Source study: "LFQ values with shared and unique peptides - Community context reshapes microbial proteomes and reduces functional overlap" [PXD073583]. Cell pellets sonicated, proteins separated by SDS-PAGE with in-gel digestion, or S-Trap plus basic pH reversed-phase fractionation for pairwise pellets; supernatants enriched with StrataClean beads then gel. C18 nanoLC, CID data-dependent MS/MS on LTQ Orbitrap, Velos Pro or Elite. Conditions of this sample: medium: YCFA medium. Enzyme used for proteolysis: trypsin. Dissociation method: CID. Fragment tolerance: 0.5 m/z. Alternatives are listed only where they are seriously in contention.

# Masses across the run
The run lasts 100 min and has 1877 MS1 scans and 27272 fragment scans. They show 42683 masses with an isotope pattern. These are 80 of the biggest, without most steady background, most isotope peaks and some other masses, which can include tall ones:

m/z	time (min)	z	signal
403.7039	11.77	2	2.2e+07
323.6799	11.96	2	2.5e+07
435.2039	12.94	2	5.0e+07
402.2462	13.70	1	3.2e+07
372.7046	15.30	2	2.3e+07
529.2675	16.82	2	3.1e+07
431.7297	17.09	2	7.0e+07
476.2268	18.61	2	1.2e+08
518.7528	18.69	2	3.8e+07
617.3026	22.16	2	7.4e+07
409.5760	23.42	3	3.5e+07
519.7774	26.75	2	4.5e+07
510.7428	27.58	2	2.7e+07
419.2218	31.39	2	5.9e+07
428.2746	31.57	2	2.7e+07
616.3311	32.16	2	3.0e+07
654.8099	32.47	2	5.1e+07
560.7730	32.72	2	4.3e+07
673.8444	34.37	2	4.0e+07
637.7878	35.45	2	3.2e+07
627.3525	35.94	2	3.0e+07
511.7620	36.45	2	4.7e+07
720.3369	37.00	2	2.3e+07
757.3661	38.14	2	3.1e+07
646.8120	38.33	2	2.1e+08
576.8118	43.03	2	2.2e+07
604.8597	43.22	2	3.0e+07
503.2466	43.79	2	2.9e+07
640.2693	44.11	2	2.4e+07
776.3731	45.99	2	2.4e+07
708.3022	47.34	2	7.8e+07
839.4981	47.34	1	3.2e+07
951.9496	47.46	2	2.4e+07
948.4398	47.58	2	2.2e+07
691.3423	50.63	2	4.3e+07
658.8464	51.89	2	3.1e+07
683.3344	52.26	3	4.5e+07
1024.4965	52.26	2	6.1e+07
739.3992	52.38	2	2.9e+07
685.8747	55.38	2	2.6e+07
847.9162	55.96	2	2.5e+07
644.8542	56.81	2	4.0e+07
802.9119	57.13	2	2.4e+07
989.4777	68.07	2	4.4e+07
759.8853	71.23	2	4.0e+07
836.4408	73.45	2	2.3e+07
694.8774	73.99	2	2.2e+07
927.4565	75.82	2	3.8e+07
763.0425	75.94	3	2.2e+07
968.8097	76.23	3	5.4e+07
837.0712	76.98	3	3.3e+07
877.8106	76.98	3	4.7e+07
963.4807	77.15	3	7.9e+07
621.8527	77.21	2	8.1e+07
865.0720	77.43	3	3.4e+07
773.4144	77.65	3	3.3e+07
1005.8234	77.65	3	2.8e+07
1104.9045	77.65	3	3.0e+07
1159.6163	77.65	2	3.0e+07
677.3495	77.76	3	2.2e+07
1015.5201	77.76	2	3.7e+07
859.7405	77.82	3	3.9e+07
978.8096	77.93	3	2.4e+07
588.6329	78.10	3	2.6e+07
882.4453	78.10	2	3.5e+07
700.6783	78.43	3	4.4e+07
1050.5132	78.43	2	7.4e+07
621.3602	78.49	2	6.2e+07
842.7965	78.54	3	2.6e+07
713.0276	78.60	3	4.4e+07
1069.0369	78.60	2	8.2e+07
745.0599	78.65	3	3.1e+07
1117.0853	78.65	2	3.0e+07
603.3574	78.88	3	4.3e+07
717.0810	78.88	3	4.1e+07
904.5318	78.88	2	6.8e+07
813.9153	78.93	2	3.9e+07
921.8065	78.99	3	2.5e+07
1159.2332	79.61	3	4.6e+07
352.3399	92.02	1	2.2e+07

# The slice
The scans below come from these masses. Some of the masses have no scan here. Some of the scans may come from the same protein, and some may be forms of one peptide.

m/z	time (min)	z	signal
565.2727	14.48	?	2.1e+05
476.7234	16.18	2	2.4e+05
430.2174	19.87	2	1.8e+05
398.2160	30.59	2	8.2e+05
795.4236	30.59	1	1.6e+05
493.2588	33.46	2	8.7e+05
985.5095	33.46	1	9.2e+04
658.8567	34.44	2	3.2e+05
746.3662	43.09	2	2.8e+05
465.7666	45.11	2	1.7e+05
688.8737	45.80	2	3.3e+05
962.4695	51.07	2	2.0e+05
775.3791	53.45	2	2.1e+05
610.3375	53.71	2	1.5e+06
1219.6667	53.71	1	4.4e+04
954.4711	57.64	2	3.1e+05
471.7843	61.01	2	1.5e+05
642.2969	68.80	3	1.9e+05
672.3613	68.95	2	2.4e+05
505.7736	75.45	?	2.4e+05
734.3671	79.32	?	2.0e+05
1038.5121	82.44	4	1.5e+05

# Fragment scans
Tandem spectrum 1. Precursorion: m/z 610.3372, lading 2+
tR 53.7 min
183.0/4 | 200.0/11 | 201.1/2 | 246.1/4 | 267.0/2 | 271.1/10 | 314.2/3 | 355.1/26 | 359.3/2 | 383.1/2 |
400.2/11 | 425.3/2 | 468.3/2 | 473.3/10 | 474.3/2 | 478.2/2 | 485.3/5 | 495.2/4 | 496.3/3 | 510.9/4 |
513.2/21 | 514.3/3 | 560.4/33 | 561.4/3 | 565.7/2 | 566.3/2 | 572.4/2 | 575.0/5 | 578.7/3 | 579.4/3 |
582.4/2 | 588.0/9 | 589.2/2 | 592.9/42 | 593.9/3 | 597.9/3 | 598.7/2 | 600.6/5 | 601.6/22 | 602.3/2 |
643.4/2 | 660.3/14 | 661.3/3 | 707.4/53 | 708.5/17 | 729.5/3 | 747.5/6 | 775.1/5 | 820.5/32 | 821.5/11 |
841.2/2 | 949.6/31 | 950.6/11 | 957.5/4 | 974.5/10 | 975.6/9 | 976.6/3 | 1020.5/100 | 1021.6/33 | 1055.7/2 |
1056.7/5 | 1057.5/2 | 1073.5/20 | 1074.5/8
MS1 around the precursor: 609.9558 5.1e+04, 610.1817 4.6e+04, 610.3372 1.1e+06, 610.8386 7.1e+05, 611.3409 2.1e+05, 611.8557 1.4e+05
Peak annotations: 183.0: b2-NH3 | 200.0: b2 | 246.1: y2 | 271.1: b3 | 359.3: y3 | 383.1: b4-NH3 | 400.2: b4 | 473.3: y4 | 474.3: y4 isotope | 485.3: a5 | 495.2: b5-H2O | 510.9: y9^2+ | 513.2: b5 | 514.3: b5 isotope | 560.4: y5 | 561.4: y5 isotope | 575.0: y10^2+ | 601.6: p-H2O^2+ | 643.4: b6-NH3 | 660.3: b6 | 661.3: b6 isotope | 707.4: y6 | 708.5: y6 isotope | 747.5: b7 | 820.5: y7 | 821.5: y7 isotope | 949.6: y8 | 950.6: y8 isotope | 957.5: b9-NH3 | 974.5: b9 | 1020.5: y9 | 1021.6: y9 isotope | 1073.5: b10 | 1074.5: b10 isotope
Peptide call: AQAELFSNLVK
Match confidence: confident, 99%
From: Diguanylate cyclase (GGDEF) domain-containing protein (SAMN02745229_02668, A0A1M5ZTX6, Butyrivibrio fibrisolvens)

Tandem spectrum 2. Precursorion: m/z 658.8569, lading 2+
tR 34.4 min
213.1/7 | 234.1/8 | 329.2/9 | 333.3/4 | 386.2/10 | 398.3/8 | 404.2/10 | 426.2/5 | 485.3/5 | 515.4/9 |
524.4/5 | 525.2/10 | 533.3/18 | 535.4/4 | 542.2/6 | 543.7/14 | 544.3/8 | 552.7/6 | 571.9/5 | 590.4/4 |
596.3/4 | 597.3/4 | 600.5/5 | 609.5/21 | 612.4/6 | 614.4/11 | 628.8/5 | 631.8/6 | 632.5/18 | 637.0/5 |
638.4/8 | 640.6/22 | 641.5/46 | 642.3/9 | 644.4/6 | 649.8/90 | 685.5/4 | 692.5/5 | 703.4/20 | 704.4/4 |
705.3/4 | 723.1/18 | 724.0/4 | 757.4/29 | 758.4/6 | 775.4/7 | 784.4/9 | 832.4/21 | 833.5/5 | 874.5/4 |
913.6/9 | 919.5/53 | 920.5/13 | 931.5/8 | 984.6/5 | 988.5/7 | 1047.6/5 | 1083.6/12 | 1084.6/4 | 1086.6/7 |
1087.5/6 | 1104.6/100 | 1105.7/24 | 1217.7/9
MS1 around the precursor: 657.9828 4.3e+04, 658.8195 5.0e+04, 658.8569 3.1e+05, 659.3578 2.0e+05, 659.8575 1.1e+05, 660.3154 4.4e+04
Peak annotations: 213.1: b2 | 234.1: y2 | 333.3: y3 | 398.3: b4 | 404.2: y4 | 485.3: b5 | 515.4: y5-H2O or y10-H2O^2+ | 524.4: y10^2+ | 533.3: y5 | 552.7: y11^2+ | 596.3: b6-H2O | 597.3: b6-NH3 | 609.5: y12^2+ | 614.4: b6 | 632.5: y6 | 649.8: p-H2O^2+ | 703.4: y7 | 704.4: y7 isotope | 784.4: b8 | 832.4: y8 | 833.5: y8 isotope | 913.6: b9 | 919.5: y9 | 920.5: y9 isotope | 984.6: b10 | 1047.6: y10 | 1083.6: b11 | 1084.6: b11 isotope | 1086.6: y11-H2O | 1104.6: y11 | 1105.7: y11 isotope | 1217.7: y12
Peptide call: VIGQSEAVEAVSK
Match confidence: confident, 99%
From: ATP-dependent Clp protease ATP-binding subunit ClpC (SAMN02745229_03135, A0A1M6BDV8, Butyrivibrio fibrisolvens)

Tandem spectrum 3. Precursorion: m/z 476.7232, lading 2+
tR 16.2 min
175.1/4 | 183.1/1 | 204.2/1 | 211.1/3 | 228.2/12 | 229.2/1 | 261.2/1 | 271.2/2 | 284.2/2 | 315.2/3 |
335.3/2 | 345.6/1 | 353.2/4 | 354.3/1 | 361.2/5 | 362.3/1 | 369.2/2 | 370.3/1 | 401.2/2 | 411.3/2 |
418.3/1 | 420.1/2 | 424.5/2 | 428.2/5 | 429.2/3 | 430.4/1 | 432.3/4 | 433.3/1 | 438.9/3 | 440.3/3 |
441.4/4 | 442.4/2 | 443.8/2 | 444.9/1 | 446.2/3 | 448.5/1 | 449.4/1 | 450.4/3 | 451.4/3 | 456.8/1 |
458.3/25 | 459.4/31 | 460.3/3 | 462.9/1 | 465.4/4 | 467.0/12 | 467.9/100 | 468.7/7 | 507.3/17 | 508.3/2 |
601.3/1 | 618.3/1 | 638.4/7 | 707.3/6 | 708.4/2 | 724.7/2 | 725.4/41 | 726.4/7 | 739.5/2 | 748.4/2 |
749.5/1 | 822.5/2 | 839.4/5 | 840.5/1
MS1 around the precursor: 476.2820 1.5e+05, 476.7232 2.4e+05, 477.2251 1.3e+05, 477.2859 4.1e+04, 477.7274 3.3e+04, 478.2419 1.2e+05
Peak annotations: 211.1: b2-NH3 | 228.2: b2 | 315.2: b3 | 335.3: y3 | 428.2: b4-H2O | 432.3: y4-H2O | 446.2: b4 | 467.9: p-H2O^2+ | 507.3: y5 | 508.3: y5 isotope | 638.4: y6 | 707.3: y7-H2O | 708.4: y7-H2O isotope | 725.4: y7 | 726.4: y7 isotope | 839.4: y8 | 840.5: y8 isotope
Peptide call: LNSMGDTSK
Match confidence: confident, 99%
From: ATP-dependent Clp protease ATP-binding subunit ClpC (SAMN02745229_03135, A0A1M6BDV8, Butyrivibrio fibrisolvens)

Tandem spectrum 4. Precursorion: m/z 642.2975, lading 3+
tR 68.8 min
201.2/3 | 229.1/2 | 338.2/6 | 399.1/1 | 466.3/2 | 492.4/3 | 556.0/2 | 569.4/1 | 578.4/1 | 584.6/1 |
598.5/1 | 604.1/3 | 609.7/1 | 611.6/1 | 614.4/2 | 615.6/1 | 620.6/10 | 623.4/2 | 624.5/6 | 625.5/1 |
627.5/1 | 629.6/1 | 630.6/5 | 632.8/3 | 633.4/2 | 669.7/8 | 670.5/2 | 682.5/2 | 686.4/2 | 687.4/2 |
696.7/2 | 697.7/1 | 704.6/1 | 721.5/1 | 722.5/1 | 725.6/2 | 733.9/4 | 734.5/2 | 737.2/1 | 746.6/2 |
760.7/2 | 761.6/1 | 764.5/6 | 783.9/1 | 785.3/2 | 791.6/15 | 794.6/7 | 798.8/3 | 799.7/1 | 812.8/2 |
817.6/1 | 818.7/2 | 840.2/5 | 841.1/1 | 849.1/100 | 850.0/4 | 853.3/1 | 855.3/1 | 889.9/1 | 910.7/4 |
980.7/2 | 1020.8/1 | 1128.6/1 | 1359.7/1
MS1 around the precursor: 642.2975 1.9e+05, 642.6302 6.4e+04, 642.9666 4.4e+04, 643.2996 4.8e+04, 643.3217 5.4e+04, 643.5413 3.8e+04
Peak annotations: 338.2: y2 | 669.7: y5 or y11^2+ | 733.9: y12^2+ | 791.6: y13^2+ | 794.6: b14^2+ | 840.2: y14-H2O^2+ | 849.1: y14^2+ | 910.7: y7
Peptide call: DLDDQVEEALKSEDYR
Match confidence: confident, 99%
From: ATP-dependent Clp protease ATP-binding subunit ClpC (SAMN02745229_03135, A0A1M6BDV8, Butyrivibrio fibrisolvens)

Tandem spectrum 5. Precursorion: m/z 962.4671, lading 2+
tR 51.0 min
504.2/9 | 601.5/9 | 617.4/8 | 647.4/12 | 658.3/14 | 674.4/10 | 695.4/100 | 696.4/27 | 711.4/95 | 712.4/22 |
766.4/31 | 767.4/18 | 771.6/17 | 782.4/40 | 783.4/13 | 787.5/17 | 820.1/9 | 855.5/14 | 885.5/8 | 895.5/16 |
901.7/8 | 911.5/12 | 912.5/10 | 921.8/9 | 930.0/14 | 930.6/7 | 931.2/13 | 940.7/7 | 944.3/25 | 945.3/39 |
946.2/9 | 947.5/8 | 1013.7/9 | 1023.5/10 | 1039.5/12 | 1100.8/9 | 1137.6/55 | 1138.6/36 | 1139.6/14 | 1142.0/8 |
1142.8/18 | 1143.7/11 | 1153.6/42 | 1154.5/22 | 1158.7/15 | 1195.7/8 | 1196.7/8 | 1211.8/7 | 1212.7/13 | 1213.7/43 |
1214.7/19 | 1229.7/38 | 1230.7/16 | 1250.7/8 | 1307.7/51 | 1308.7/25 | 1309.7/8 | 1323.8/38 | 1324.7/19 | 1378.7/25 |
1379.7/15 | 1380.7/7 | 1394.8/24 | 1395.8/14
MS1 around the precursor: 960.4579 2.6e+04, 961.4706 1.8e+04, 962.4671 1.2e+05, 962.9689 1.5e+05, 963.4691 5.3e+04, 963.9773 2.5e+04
Peak annotations: 617.4: b6 | 674.4: b7 | 695.4: y5 | 696.4: y5 isotope | 766.4: y6 | 767.4: y6 isotope | 787.5: b8 | 820.1: y14^2+ | 855.5: y15^2+ | 895.5: y7 | 901.7: b9 | 1023.5: y8 | 1137.6: y9 | 1138.6: y9 isotope | 1158.7: b11 | 1211.8: b12-H2O | 1212.7: b12-NH3 | 1229.7: b12 | 1230.7: b12 isotope | 1250.7: y10 | 1307.7: y11 | 1378.7: y12 | 1379.7: y12 isotope
Peptide call: ITAM[+15.9949]IAGINQEAPMEYR
Match confidence: possible, 60%
Close rivals: ITAMIAGINQEAPM[+15.9949]EYR - possible, 40%
The fragments leave the site open.
From: Diguanylate cyclase (GGDEF) domain-containing protein (SAMN02745229_02668, A0A1M5ZTX6, Butyrivibrio fibrisolvens)

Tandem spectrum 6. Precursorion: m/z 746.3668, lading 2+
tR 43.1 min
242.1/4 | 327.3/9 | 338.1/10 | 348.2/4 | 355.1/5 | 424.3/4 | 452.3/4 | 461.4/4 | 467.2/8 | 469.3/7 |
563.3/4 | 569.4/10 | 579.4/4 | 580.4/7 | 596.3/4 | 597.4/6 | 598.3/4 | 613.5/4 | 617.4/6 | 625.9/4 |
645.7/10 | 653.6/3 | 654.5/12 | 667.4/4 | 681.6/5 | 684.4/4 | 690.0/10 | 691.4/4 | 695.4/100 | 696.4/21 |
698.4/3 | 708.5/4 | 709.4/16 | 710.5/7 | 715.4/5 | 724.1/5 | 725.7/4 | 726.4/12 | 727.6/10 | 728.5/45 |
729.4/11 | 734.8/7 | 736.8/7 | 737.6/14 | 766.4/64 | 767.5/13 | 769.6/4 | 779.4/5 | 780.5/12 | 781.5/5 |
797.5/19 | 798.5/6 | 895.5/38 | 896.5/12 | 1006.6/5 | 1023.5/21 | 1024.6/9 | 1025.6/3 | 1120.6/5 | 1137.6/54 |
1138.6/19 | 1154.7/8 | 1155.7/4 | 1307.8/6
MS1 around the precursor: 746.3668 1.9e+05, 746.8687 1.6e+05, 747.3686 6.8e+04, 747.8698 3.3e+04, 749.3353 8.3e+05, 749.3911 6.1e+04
Peak annotations: 242.1: b3 | 327.3: a4 | 338.1: y2 | 452.3: b5-NH3 | 467.2: y3 | 469.3: b5 | 569.4: y9^2+ or a6 | 579.4: b6-H2O | 597.4: b6 | 598.3: y4 | 625.9: y10^2+ | 654.5: y11^2+ | 690.0: y12^2+ | 695.4: y5 | 696.4: y5 isotope | 698.4: a7 | 708.5: b7-H2O | 709.4: b7-NH3 | 710.5: b7-NH3 isotope | 726.4: b7 | 737.6: p-H2O^2+ | 766.4: y6 | 767.5: y6 isotope | 779.4: b8-H2O | 780.5: b8-NH3 | 781.5: b8-NH3 isotope | 797.5: b8 | 798.5: b8 isotope | 895.5: y7 | 896.5: y7 isotope | 1023.5: y8 | 1024.6: y8 isotope | 1025.6: b10 | 1120.6: y9-NH3 | 1137.6: y9 | 1138.6: y9 isotope | 1154.7: b11 | 1155.7: b11 isotope | 1307.8: y11
Peptide call: IAGINQEAPMEYR
Match confidence: confident, 99%
From: Diguanylate cyclase (GGDEF) domain-containing protein (SAMN02745229_02668, A0A1M5ZTX6, Butyrivibrio fibrisolvens)

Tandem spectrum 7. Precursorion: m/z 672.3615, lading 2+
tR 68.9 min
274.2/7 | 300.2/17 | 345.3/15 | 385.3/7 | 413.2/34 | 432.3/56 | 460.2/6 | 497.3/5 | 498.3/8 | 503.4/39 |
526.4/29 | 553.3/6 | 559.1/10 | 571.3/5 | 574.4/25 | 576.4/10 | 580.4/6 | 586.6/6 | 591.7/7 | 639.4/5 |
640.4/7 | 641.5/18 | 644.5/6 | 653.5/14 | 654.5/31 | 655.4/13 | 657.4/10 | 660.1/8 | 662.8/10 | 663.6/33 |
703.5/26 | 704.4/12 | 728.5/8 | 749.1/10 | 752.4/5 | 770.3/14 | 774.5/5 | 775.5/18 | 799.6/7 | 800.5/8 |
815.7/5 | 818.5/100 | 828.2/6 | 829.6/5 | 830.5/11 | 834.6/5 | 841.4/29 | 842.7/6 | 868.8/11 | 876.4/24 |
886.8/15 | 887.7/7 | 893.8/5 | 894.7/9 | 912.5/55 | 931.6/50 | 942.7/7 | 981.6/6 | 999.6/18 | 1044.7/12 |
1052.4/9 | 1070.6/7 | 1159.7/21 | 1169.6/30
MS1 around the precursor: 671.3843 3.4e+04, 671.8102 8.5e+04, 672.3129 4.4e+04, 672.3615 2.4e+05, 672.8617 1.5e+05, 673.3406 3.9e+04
Peak annotations: 274.2: y2 | 300.2: b3 | 345.3: y3 | 385.3: a4 | 413.2: b4 | 432.3: y4 | 498.3: a5 | 503.4: y5 | 526.4: b5 | 571.3: y11-H2O^2+ | 574.4: y6 | 580.4: y11^2+ | 641.5: b6 | 663.6: p-H2O^2+ | 703.5: y7 | 704.4: y7 isotope | 752.4: b7-H2O | 800.5: y8-H2O | 818.5: y8 | 841.4: b8 | 912.5: b9 | 931.6: y9 | 981.6: b10-H2O | 999.6: b10 | 1044.7: y10 | 1070.6: b11 | 1159.7: y11 | 1169.6: b12
Peptide call: AIDLIDEAASAVR
Match confidence: confident, 99%
From: ATP-dependent Clp protease ATP-binding subunit ClpC (SAMN02745229_03135, A0A1M6BDV8, Butyrivibrio fibrisolvens)

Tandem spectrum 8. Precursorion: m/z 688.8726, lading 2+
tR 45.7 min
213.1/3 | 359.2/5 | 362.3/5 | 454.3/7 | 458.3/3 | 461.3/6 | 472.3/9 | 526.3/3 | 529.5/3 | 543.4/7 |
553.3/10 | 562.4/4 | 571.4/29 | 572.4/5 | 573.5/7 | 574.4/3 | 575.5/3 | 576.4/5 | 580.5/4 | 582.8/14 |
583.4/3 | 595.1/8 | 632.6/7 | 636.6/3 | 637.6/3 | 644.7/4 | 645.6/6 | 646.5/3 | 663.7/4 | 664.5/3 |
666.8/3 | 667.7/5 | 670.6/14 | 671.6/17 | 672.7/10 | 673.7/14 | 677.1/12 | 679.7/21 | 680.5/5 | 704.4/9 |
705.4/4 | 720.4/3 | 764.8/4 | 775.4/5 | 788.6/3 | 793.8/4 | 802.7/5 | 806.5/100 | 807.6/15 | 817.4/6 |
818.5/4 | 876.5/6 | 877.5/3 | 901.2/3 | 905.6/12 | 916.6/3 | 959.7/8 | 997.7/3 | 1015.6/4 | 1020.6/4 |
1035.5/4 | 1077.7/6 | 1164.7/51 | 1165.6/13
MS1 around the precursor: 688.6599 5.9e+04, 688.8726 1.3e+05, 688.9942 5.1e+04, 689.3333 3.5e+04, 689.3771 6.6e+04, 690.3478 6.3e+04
Peak annotations: 362.3: y3 | 454.3: b5-H2O | 461.3: y4 | 472.3: b5 | 543.4: a6 | 553.3: b6-H2O | 562.4: y5 | 571.4: b6 | 572.4: b6 isotope | 582.8: y11^2+ | 679.7: p-H2O^2+ | 788.6: y7-H2O | 806.5: y7 | 807.6: y7 isotope | 905.6: y8 | 916.6: b9 | 997.7: b10-H2O | 1015.6: b10 | 1020.6: y9 | 1077.7: y10 | 1164.7: y11 | 1165.6: y11 isotope
Peptide call: IVSGDVPFTVQSK
Match confidence: confident, 99%
From: ATP-dependent Clp protease ATP-binding subunit ClpC (SAMN02745229_03135, A0A1M6BDV8, Butyrivibrio fibrisolvens)

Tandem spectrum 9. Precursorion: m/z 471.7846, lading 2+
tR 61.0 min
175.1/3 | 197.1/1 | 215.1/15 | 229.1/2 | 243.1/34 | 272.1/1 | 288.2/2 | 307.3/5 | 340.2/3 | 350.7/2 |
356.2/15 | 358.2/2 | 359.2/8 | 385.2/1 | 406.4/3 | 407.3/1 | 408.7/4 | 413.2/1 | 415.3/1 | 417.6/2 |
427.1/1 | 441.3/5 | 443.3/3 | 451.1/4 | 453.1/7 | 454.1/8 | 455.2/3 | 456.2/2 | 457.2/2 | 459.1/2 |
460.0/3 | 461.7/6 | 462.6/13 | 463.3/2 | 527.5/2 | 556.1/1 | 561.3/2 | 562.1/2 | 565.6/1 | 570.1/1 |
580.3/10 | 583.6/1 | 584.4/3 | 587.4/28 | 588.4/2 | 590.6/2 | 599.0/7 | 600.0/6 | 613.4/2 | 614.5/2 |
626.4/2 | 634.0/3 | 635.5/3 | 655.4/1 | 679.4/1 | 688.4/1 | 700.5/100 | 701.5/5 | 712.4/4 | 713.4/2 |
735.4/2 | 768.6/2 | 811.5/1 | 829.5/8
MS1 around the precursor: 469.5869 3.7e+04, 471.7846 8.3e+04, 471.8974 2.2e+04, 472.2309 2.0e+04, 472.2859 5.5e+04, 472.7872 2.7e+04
Peak annotations: 175.1: y1 | 215.1: a2 | 243.1: b2 | 350.7: y6^2+ | 356.2: b3 | 359.2: y3 | 441.3: a4 | 462.6: p-H2O^2+ | 584.4: b5 | 587.4: y5 | 588.4: y5 isotope | 700.5: y6 | 701.5: y6 isotope | 829.5: y7
Peptide call: IELLDAIR
Match confidence: confident, 99%
From: Diguanylate cyclase (GGDEF) domain-containing protein (SAMN02745229_02668, A0A1M5ZTX6, Butyrivibrio fibrisolvens)

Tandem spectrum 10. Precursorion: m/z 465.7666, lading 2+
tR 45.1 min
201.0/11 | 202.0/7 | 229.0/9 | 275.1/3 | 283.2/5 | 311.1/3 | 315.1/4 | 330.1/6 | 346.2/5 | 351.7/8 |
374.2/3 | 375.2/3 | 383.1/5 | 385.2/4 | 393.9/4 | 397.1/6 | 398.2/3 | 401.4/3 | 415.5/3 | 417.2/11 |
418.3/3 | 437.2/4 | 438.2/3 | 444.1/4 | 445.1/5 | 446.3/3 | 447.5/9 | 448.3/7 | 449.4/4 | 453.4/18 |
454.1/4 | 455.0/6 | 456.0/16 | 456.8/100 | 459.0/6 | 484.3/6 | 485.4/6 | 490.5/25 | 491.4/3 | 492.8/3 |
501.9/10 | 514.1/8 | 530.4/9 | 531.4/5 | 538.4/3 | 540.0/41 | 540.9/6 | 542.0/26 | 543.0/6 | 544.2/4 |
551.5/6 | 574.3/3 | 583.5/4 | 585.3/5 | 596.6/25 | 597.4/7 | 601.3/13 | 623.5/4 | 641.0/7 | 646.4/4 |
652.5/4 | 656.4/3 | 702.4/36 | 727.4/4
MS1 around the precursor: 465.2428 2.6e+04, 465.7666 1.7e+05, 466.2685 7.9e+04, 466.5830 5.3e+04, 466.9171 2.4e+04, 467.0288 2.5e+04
Peak annotations: 201.0: a2 | 229.0: b2 | 275.1: y3 | 330.1: b3 | 346.2: y4 | 383.1: b4-H2O | 417.2: y5 | 418.3: y5 isotope | 456.8: p-H2O^2+ | 514.1: b5 | 530.4: y6 | 585.3: b6 | 601.3: y7 | 656.4: b7 | 702.4: y8 | 727.4: b8
Peptide call: DLTALAAAGK
Match confidence: confident, 99%
From: ATP-dependent Clp protease ATP-binding subunit ClpC (SAMN02745229_03135, A0A1M6BDV8, Butyrivibrio fibrisolvens)

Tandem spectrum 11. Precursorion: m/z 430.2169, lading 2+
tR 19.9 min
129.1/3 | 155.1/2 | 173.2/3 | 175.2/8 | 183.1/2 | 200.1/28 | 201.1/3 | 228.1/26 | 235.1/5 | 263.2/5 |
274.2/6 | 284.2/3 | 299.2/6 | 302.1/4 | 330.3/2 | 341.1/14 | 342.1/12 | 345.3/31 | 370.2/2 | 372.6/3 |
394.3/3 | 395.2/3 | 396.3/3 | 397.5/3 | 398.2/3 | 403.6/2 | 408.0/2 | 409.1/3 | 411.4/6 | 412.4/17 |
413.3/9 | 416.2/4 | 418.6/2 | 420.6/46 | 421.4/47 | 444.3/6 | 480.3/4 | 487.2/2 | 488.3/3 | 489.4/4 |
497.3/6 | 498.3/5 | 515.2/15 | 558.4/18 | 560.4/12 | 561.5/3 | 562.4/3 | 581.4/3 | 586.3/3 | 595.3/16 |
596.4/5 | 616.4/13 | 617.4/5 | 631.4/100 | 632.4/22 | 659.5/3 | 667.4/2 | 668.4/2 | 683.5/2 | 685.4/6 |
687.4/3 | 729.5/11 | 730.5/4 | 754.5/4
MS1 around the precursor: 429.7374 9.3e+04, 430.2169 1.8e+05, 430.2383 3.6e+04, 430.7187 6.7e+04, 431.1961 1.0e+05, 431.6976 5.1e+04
Peak annotations: 155.1: b2-H2O | 173.2: b2 | 175.2: y1 | 284.2: b3-H2O | 302.1: b3 | 345.3: y3 | 398.2: b4-H2O | 416.2: b4 | 421.4: p-H2O^2+ | 444.3: y4 | 487.2: a5 | 497.3: b5-H2O | 515.2: b5 | 558.4: y5 | 586.3: b6 | 667.4: b7-H2O | 685.4: b7 | 687.4: y6
Peptide call: DGENVAVR
Match confidence: confident, 99%
From: ATP-dependent Clp protease ATP-binding subunit ClpC (SAMN02745229_03135, A0A1M6BDV8, Butyrivibrio fibrisolvens)

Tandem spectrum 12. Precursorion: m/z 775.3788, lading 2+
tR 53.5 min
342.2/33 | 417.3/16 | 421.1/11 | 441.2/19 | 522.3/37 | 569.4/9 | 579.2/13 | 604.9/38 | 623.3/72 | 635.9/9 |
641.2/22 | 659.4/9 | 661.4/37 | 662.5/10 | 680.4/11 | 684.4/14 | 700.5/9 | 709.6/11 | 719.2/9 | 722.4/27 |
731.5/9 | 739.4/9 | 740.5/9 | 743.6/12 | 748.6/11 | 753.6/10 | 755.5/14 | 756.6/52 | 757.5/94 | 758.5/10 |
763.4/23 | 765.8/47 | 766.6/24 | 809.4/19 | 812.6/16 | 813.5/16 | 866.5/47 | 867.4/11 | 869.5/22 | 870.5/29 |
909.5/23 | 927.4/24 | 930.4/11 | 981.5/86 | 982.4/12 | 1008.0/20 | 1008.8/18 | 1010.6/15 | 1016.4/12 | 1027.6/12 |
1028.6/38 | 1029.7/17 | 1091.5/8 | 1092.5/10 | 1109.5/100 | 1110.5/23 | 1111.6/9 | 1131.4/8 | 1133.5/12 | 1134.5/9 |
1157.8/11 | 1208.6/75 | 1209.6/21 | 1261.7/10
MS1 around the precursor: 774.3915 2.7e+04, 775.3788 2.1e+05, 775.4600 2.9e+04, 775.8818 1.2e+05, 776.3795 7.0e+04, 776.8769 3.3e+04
Peak annotations: 342.2: b3 | 421.1: y3 | 441.2: b4 | 522.3: y4 | 569.4: b5 | 604.9: y11^2+ | 623.3: y5 | 661.4: y12^2+ | 684.4: b6 | 722.4: y6 | 809.4: y7 | 866.5: y8 | 867.4: y8 isotope | 909.5: b9-H2O | 927.4: b9 | 981.5: y9 | 982.4: y9 isotope | 1010.6: b10-H2O | 1028.6: b10 | 1029.7: b10 isotope | 1091.5: y10-H2O | 1092.5: y10-NH3 | 1109.5: y10 | 1110.5: y10 isotope | 1208.6: y11 | 1209.6: y11 isotope
Peptide call: DLIVQDGSVTTMDR
Match confidence: confident, 99%
From: ATP-dependent Clp protease ATP-binding subunit ClpC (SAMN02745229_03135, A0A1M6BDV8, Butyrivibrio fibrisolvens)

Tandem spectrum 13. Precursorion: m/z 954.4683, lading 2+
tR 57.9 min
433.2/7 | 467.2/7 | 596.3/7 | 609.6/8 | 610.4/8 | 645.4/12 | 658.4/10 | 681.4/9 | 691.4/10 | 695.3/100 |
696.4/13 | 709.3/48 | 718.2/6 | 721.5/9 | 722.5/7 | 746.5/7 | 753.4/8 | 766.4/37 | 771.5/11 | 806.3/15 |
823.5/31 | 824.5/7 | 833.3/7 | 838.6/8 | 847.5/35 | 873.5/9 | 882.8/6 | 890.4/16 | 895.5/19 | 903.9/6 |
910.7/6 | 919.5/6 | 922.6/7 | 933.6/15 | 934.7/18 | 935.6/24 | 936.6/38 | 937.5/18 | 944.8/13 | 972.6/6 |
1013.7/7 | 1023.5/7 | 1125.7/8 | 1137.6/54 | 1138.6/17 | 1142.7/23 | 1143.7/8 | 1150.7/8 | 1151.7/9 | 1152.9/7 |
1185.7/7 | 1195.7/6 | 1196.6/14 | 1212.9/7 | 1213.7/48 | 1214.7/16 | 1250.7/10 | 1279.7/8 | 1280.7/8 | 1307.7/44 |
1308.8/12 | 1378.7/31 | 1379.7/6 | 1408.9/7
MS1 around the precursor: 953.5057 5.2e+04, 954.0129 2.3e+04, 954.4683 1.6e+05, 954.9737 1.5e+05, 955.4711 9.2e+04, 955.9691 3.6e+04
Against scan 6, the neutral mass is about 416.20 Da heavier. Recurring here: that scan's y3, y5, y6, y7, y8, y9 and y11. Shifted by that mass: scan 6's b3 to 658.4 (b7 here), b6 to 1013.7 (b10 here), b7 to 1142.7 (b11 here), b8 to 1213.7 (b12 here).
Peak annotations: 467.2: y3 | 645.4: y11-H2O^2+ | 658.4: b7 | 695.3: y5 | 696.4: y5 isotope | 746.5: y13^2+ | 753.4: b8-H2O | 766.4: y6 | 771.5: b8 | 838.6: y15-H2O^2+ | 847.5: y15^2+ | 895.5: y7 | 1013.7: b10 | 1023.5: y8 | 1125.7: b11-NH3 | 1137.6: y9 | 1138.6: y9 isotope | 1142.7: b11 | 1143.7: b11 isotope | 1185.7: a12 | 1195.7: b12-H2O | 1196.6: b12-NH3 | 1213.7: b12 | 1214.7: b12 isotope | 1250.7: y10 | 1307.7: y11 | 1308.8: y11 isotope | 1378.7: y12 | 1379.7: y12 isotope
Peptide call: ITAMIAGINQEAPMEYR
Match confidence: confident, 99%
From: Diguanylate cyclase (GGDEF) domain-containing protein (SAMN02745229_02668, A0A1M5ZTX6, Butyrivibrio fibrisolvens)

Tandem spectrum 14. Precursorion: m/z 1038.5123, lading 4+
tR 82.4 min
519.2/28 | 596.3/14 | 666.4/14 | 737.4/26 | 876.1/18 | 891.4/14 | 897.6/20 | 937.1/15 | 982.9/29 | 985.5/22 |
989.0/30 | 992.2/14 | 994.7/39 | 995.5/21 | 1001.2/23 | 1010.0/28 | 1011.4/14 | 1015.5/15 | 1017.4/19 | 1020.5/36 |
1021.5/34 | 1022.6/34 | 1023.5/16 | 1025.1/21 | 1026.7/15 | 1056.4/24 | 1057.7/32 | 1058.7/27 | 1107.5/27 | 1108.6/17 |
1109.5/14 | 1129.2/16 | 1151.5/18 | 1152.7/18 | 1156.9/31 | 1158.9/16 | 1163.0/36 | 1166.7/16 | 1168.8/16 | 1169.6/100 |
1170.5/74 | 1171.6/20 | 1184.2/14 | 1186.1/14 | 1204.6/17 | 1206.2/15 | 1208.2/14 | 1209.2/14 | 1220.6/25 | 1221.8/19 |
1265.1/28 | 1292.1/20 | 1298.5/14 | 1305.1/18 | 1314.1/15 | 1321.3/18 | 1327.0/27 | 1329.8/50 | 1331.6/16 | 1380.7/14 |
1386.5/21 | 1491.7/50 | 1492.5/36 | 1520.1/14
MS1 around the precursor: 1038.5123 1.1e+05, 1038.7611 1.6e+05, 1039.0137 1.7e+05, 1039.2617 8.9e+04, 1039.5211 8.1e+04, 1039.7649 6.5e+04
Peak annotations: 519.2: y4 | 596.3: b5 | 666.4: y5 | 737.4: y6 | 891.4: b8-H2O | 994.7: y8 | 995.5: y8 isotope | 1010.0: b18-H2O^2+ | 1056.4: b9 | 1057.7: y17^2+ | 1107.5: y9 | 1108.6: y9 isotope | 1151.5: b10-H2O | 1169.6: b10 | 1170.5: b10 isotope | 1208.2: y20^2+ | 1220.6: y10 | 1221.8: y10 isotope | 1265.1: y21^2+ | 1329.8: y22^2+ | 1386.5: y23^2+ | 1491.7: y25^2+
Peptide call: YGEVM[+15.9949]PDTFIPLLENDSVFFELGNWILEQAFNETR via the M+1 peak
Match confidence: likely, 75%
Close rivals: YGEVM[+15.9949]PDTFIPLLEN[+0.9840]DSVFFELGNWILEQAFNETR - unlikely, 10%
The 1 Da shift has two readings: isotope or deamidation.
From: Diguanylate cyclase (GGDEF) domain-containing protein (SAMN02745229_02668, A0A1M5ZTX6, Butyrivibrio fibrisolvens)

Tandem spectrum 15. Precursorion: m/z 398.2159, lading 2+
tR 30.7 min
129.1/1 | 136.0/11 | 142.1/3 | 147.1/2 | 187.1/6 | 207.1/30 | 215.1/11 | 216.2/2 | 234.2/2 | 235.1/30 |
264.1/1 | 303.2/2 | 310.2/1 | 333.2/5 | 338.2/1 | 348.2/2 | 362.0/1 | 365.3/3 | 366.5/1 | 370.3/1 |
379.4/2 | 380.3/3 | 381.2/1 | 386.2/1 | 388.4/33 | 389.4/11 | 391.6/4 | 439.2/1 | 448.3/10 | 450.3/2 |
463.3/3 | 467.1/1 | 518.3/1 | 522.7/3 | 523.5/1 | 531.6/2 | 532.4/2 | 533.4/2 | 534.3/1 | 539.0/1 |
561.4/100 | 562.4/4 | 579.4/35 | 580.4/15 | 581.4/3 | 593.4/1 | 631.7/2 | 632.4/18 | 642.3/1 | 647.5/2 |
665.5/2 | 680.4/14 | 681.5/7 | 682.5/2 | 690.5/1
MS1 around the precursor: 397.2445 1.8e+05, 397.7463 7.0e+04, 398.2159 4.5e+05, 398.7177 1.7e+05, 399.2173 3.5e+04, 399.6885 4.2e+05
Peak annotations: 207.1: a2 | 234.2: y2 | 235.1: b2 | 333.2: y3 | 348.2: b3 | 448.3: y4 | 463.3: b4 | 561.4: y5 | 632.4: y6
Peptide call: YALDVSK
Match confidence: confident, 99%
From: Diguanylate cyclase (GGDEF) domain-containing protein (SAMN02745229_02668, A0A1M5ZTX6, Butyrivibrio fibrisolvens)

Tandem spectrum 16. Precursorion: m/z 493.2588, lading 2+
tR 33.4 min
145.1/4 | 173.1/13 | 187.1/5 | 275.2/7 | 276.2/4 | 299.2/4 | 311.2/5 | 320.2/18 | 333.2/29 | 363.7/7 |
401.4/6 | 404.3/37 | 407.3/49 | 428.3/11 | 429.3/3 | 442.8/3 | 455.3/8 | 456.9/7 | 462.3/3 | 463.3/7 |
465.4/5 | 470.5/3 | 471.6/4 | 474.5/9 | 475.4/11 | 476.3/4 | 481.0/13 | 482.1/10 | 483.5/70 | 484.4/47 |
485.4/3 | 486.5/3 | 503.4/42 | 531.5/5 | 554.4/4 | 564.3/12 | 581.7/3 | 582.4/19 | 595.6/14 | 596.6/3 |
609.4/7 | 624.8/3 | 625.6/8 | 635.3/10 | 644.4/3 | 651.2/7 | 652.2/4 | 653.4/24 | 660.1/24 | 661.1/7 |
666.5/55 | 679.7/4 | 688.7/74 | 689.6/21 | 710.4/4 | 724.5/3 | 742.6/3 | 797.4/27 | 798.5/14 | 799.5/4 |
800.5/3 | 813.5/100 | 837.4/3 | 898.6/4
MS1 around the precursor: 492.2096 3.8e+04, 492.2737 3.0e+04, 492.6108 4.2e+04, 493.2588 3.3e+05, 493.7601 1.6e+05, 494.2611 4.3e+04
Peak annotations: 145.1: a2 | 173.1: b2 | 320.2: b3 | 333.2: y3 | 404.3: y4 | 407.3: y7^2+ | 442.8: y8^2+ | 455.3: a4 | 483.5: b4 | 503.4: y5 | 554.4: a5 | 564.3: b5-H2O | 582.4: b5 | 653.4: b6 | 666.5: y6 | 710.4: b7 | 813.5: y7
Peptide call: TAFYVAGTR
Match confidence: confident, 99%
From: Diguanylate cyclase (GGDEF) domain-containing protein (SAMN02745229_02668, A0A1M5ZTX6, Butyrivibrio fibrisolvens)

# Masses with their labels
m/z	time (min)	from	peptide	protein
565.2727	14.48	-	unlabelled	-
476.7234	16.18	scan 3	LNSMGDTSK	ATP-dependent Clp protease ATP-binding subunit ClpC (A0A1M6BDV8)
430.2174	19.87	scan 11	DGENVAVR	ATP-dependent Clp protease ATP-binding subunit ClpC (A0A1M6BDV8)
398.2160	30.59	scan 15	YALDVSK	Diguanylate cyclase (GGDEF) domain-containing protein (A0A1M5ZTX6)
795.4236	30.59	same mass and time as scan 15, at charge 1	YALDVSK	Diguanylate cyclase (GGDEF) domain-containing protein (A0A1M5ZTX6)
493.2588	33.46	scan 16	TAFYVAGTR	Diguanylate cyclase (GGDEF) domain-containing protein (A0A1M5ZTX6)
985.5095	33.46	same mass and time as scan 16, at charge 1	TAFYVAGTR	Diguanylate cyclase (GGDEF) domain-containing protein (A0A1M5ZTX6)
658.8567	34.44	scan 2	VIGQSEAVEAVSK	ATP-dependent Clp protease ATP-binding subunit ClpC (A0A1M6BDV8)
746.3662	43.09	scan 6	IAGINQEAPMEYR	Diguanylate cyclase (GGDEF) domain-containing protein (A0A1M5ZTX6)
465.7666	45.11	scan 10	DLTALAAAGK	ATP-dependent Clp protease ATP-binding subunit ClpC (A0A1M6BDV8)
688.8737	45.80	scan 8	IVSGDVPFTVQSK	ATP-dependent Clp protease ATP-binding subunit ClpC (A0A1M6BDV8)
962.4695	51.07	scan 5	ITAM[+15.9949]IAGINQEAPMEYR (site uncertain)	Diguanylate cyclase (GGDEF) domain-containing protein (A0A1M5ZTX6)
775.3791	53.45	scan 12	DLIVQDGSVTTMDR	ATP-dependent Clp protease ATP-binding subunit ClpC (A0A1M6BDV8)
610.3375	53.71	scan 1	AQAELFSNLVK	Diguanylate cyclase (GGDEF) domain-containing protein (A0A1M5ZTX6)
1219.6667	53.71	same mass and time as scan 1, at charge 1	AQAELFSNLVK	Diguanylate cyclase (GGDEF) domain-containing protein (A0A1M5ZTX6)
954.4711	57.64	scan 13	ITAMIAGINQEAPMEYR	Diguanylate cyclase (GGDEF) domain-containing protein (A0A1M5ZTX6)
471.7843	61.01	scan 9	IELLDAIR	Diguanylate cyclase (GGDEF) domain-containing protein (A0A1M5ZTX6)
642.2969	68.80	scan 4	DLDDQVEEALKSEDYR	ATP-dependent Clp protease ATP-binding subunit ClpC (A0A1M6BDV8)
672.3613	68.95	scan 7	AIDLIDEAASAVR	ATP-dependent Clp protease ATP-binding subunit ClpC (A0A1M6BDV8)
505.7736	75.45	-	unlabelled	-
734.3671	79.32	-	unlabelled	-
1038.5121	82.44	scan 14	YGEVM[+15.9949]PDTFIPLLENDSVFFELGNWILEQAFNETR via the M+1 peak (uncertain)	Diguanylate cyclase (GGDEF) domain-containing protein (A0A1M5ZTX6)

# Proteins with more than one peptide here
- Scans 1, 5, 6, 9, 13, 14, 15 and 16: 7 peptides of Diguanylate cyclase (GGDEF) domain-containing protein (SAMN02745229_02668, A0A1M5ZTX6, Butyrivibrio fibrisolvens). These scans cover residues 76-92, 187-197, 235-243, 271-277, 299-306 and 345-379 of its 553 residues.
- Scans 2, 3, 4, 7, 8, 10, 11 and 12: 8 peptides of ATP-dependent Clp protease ATP-binding subunit ClpC (SAMN02745229_03135, A0A1M6BDV8, Butyrivibrio fibrisolvens). These scans cover residues 65-78, 116-123, 173-182, 229-241, 395-416, 426-441 and 514-526 of its 861 residues.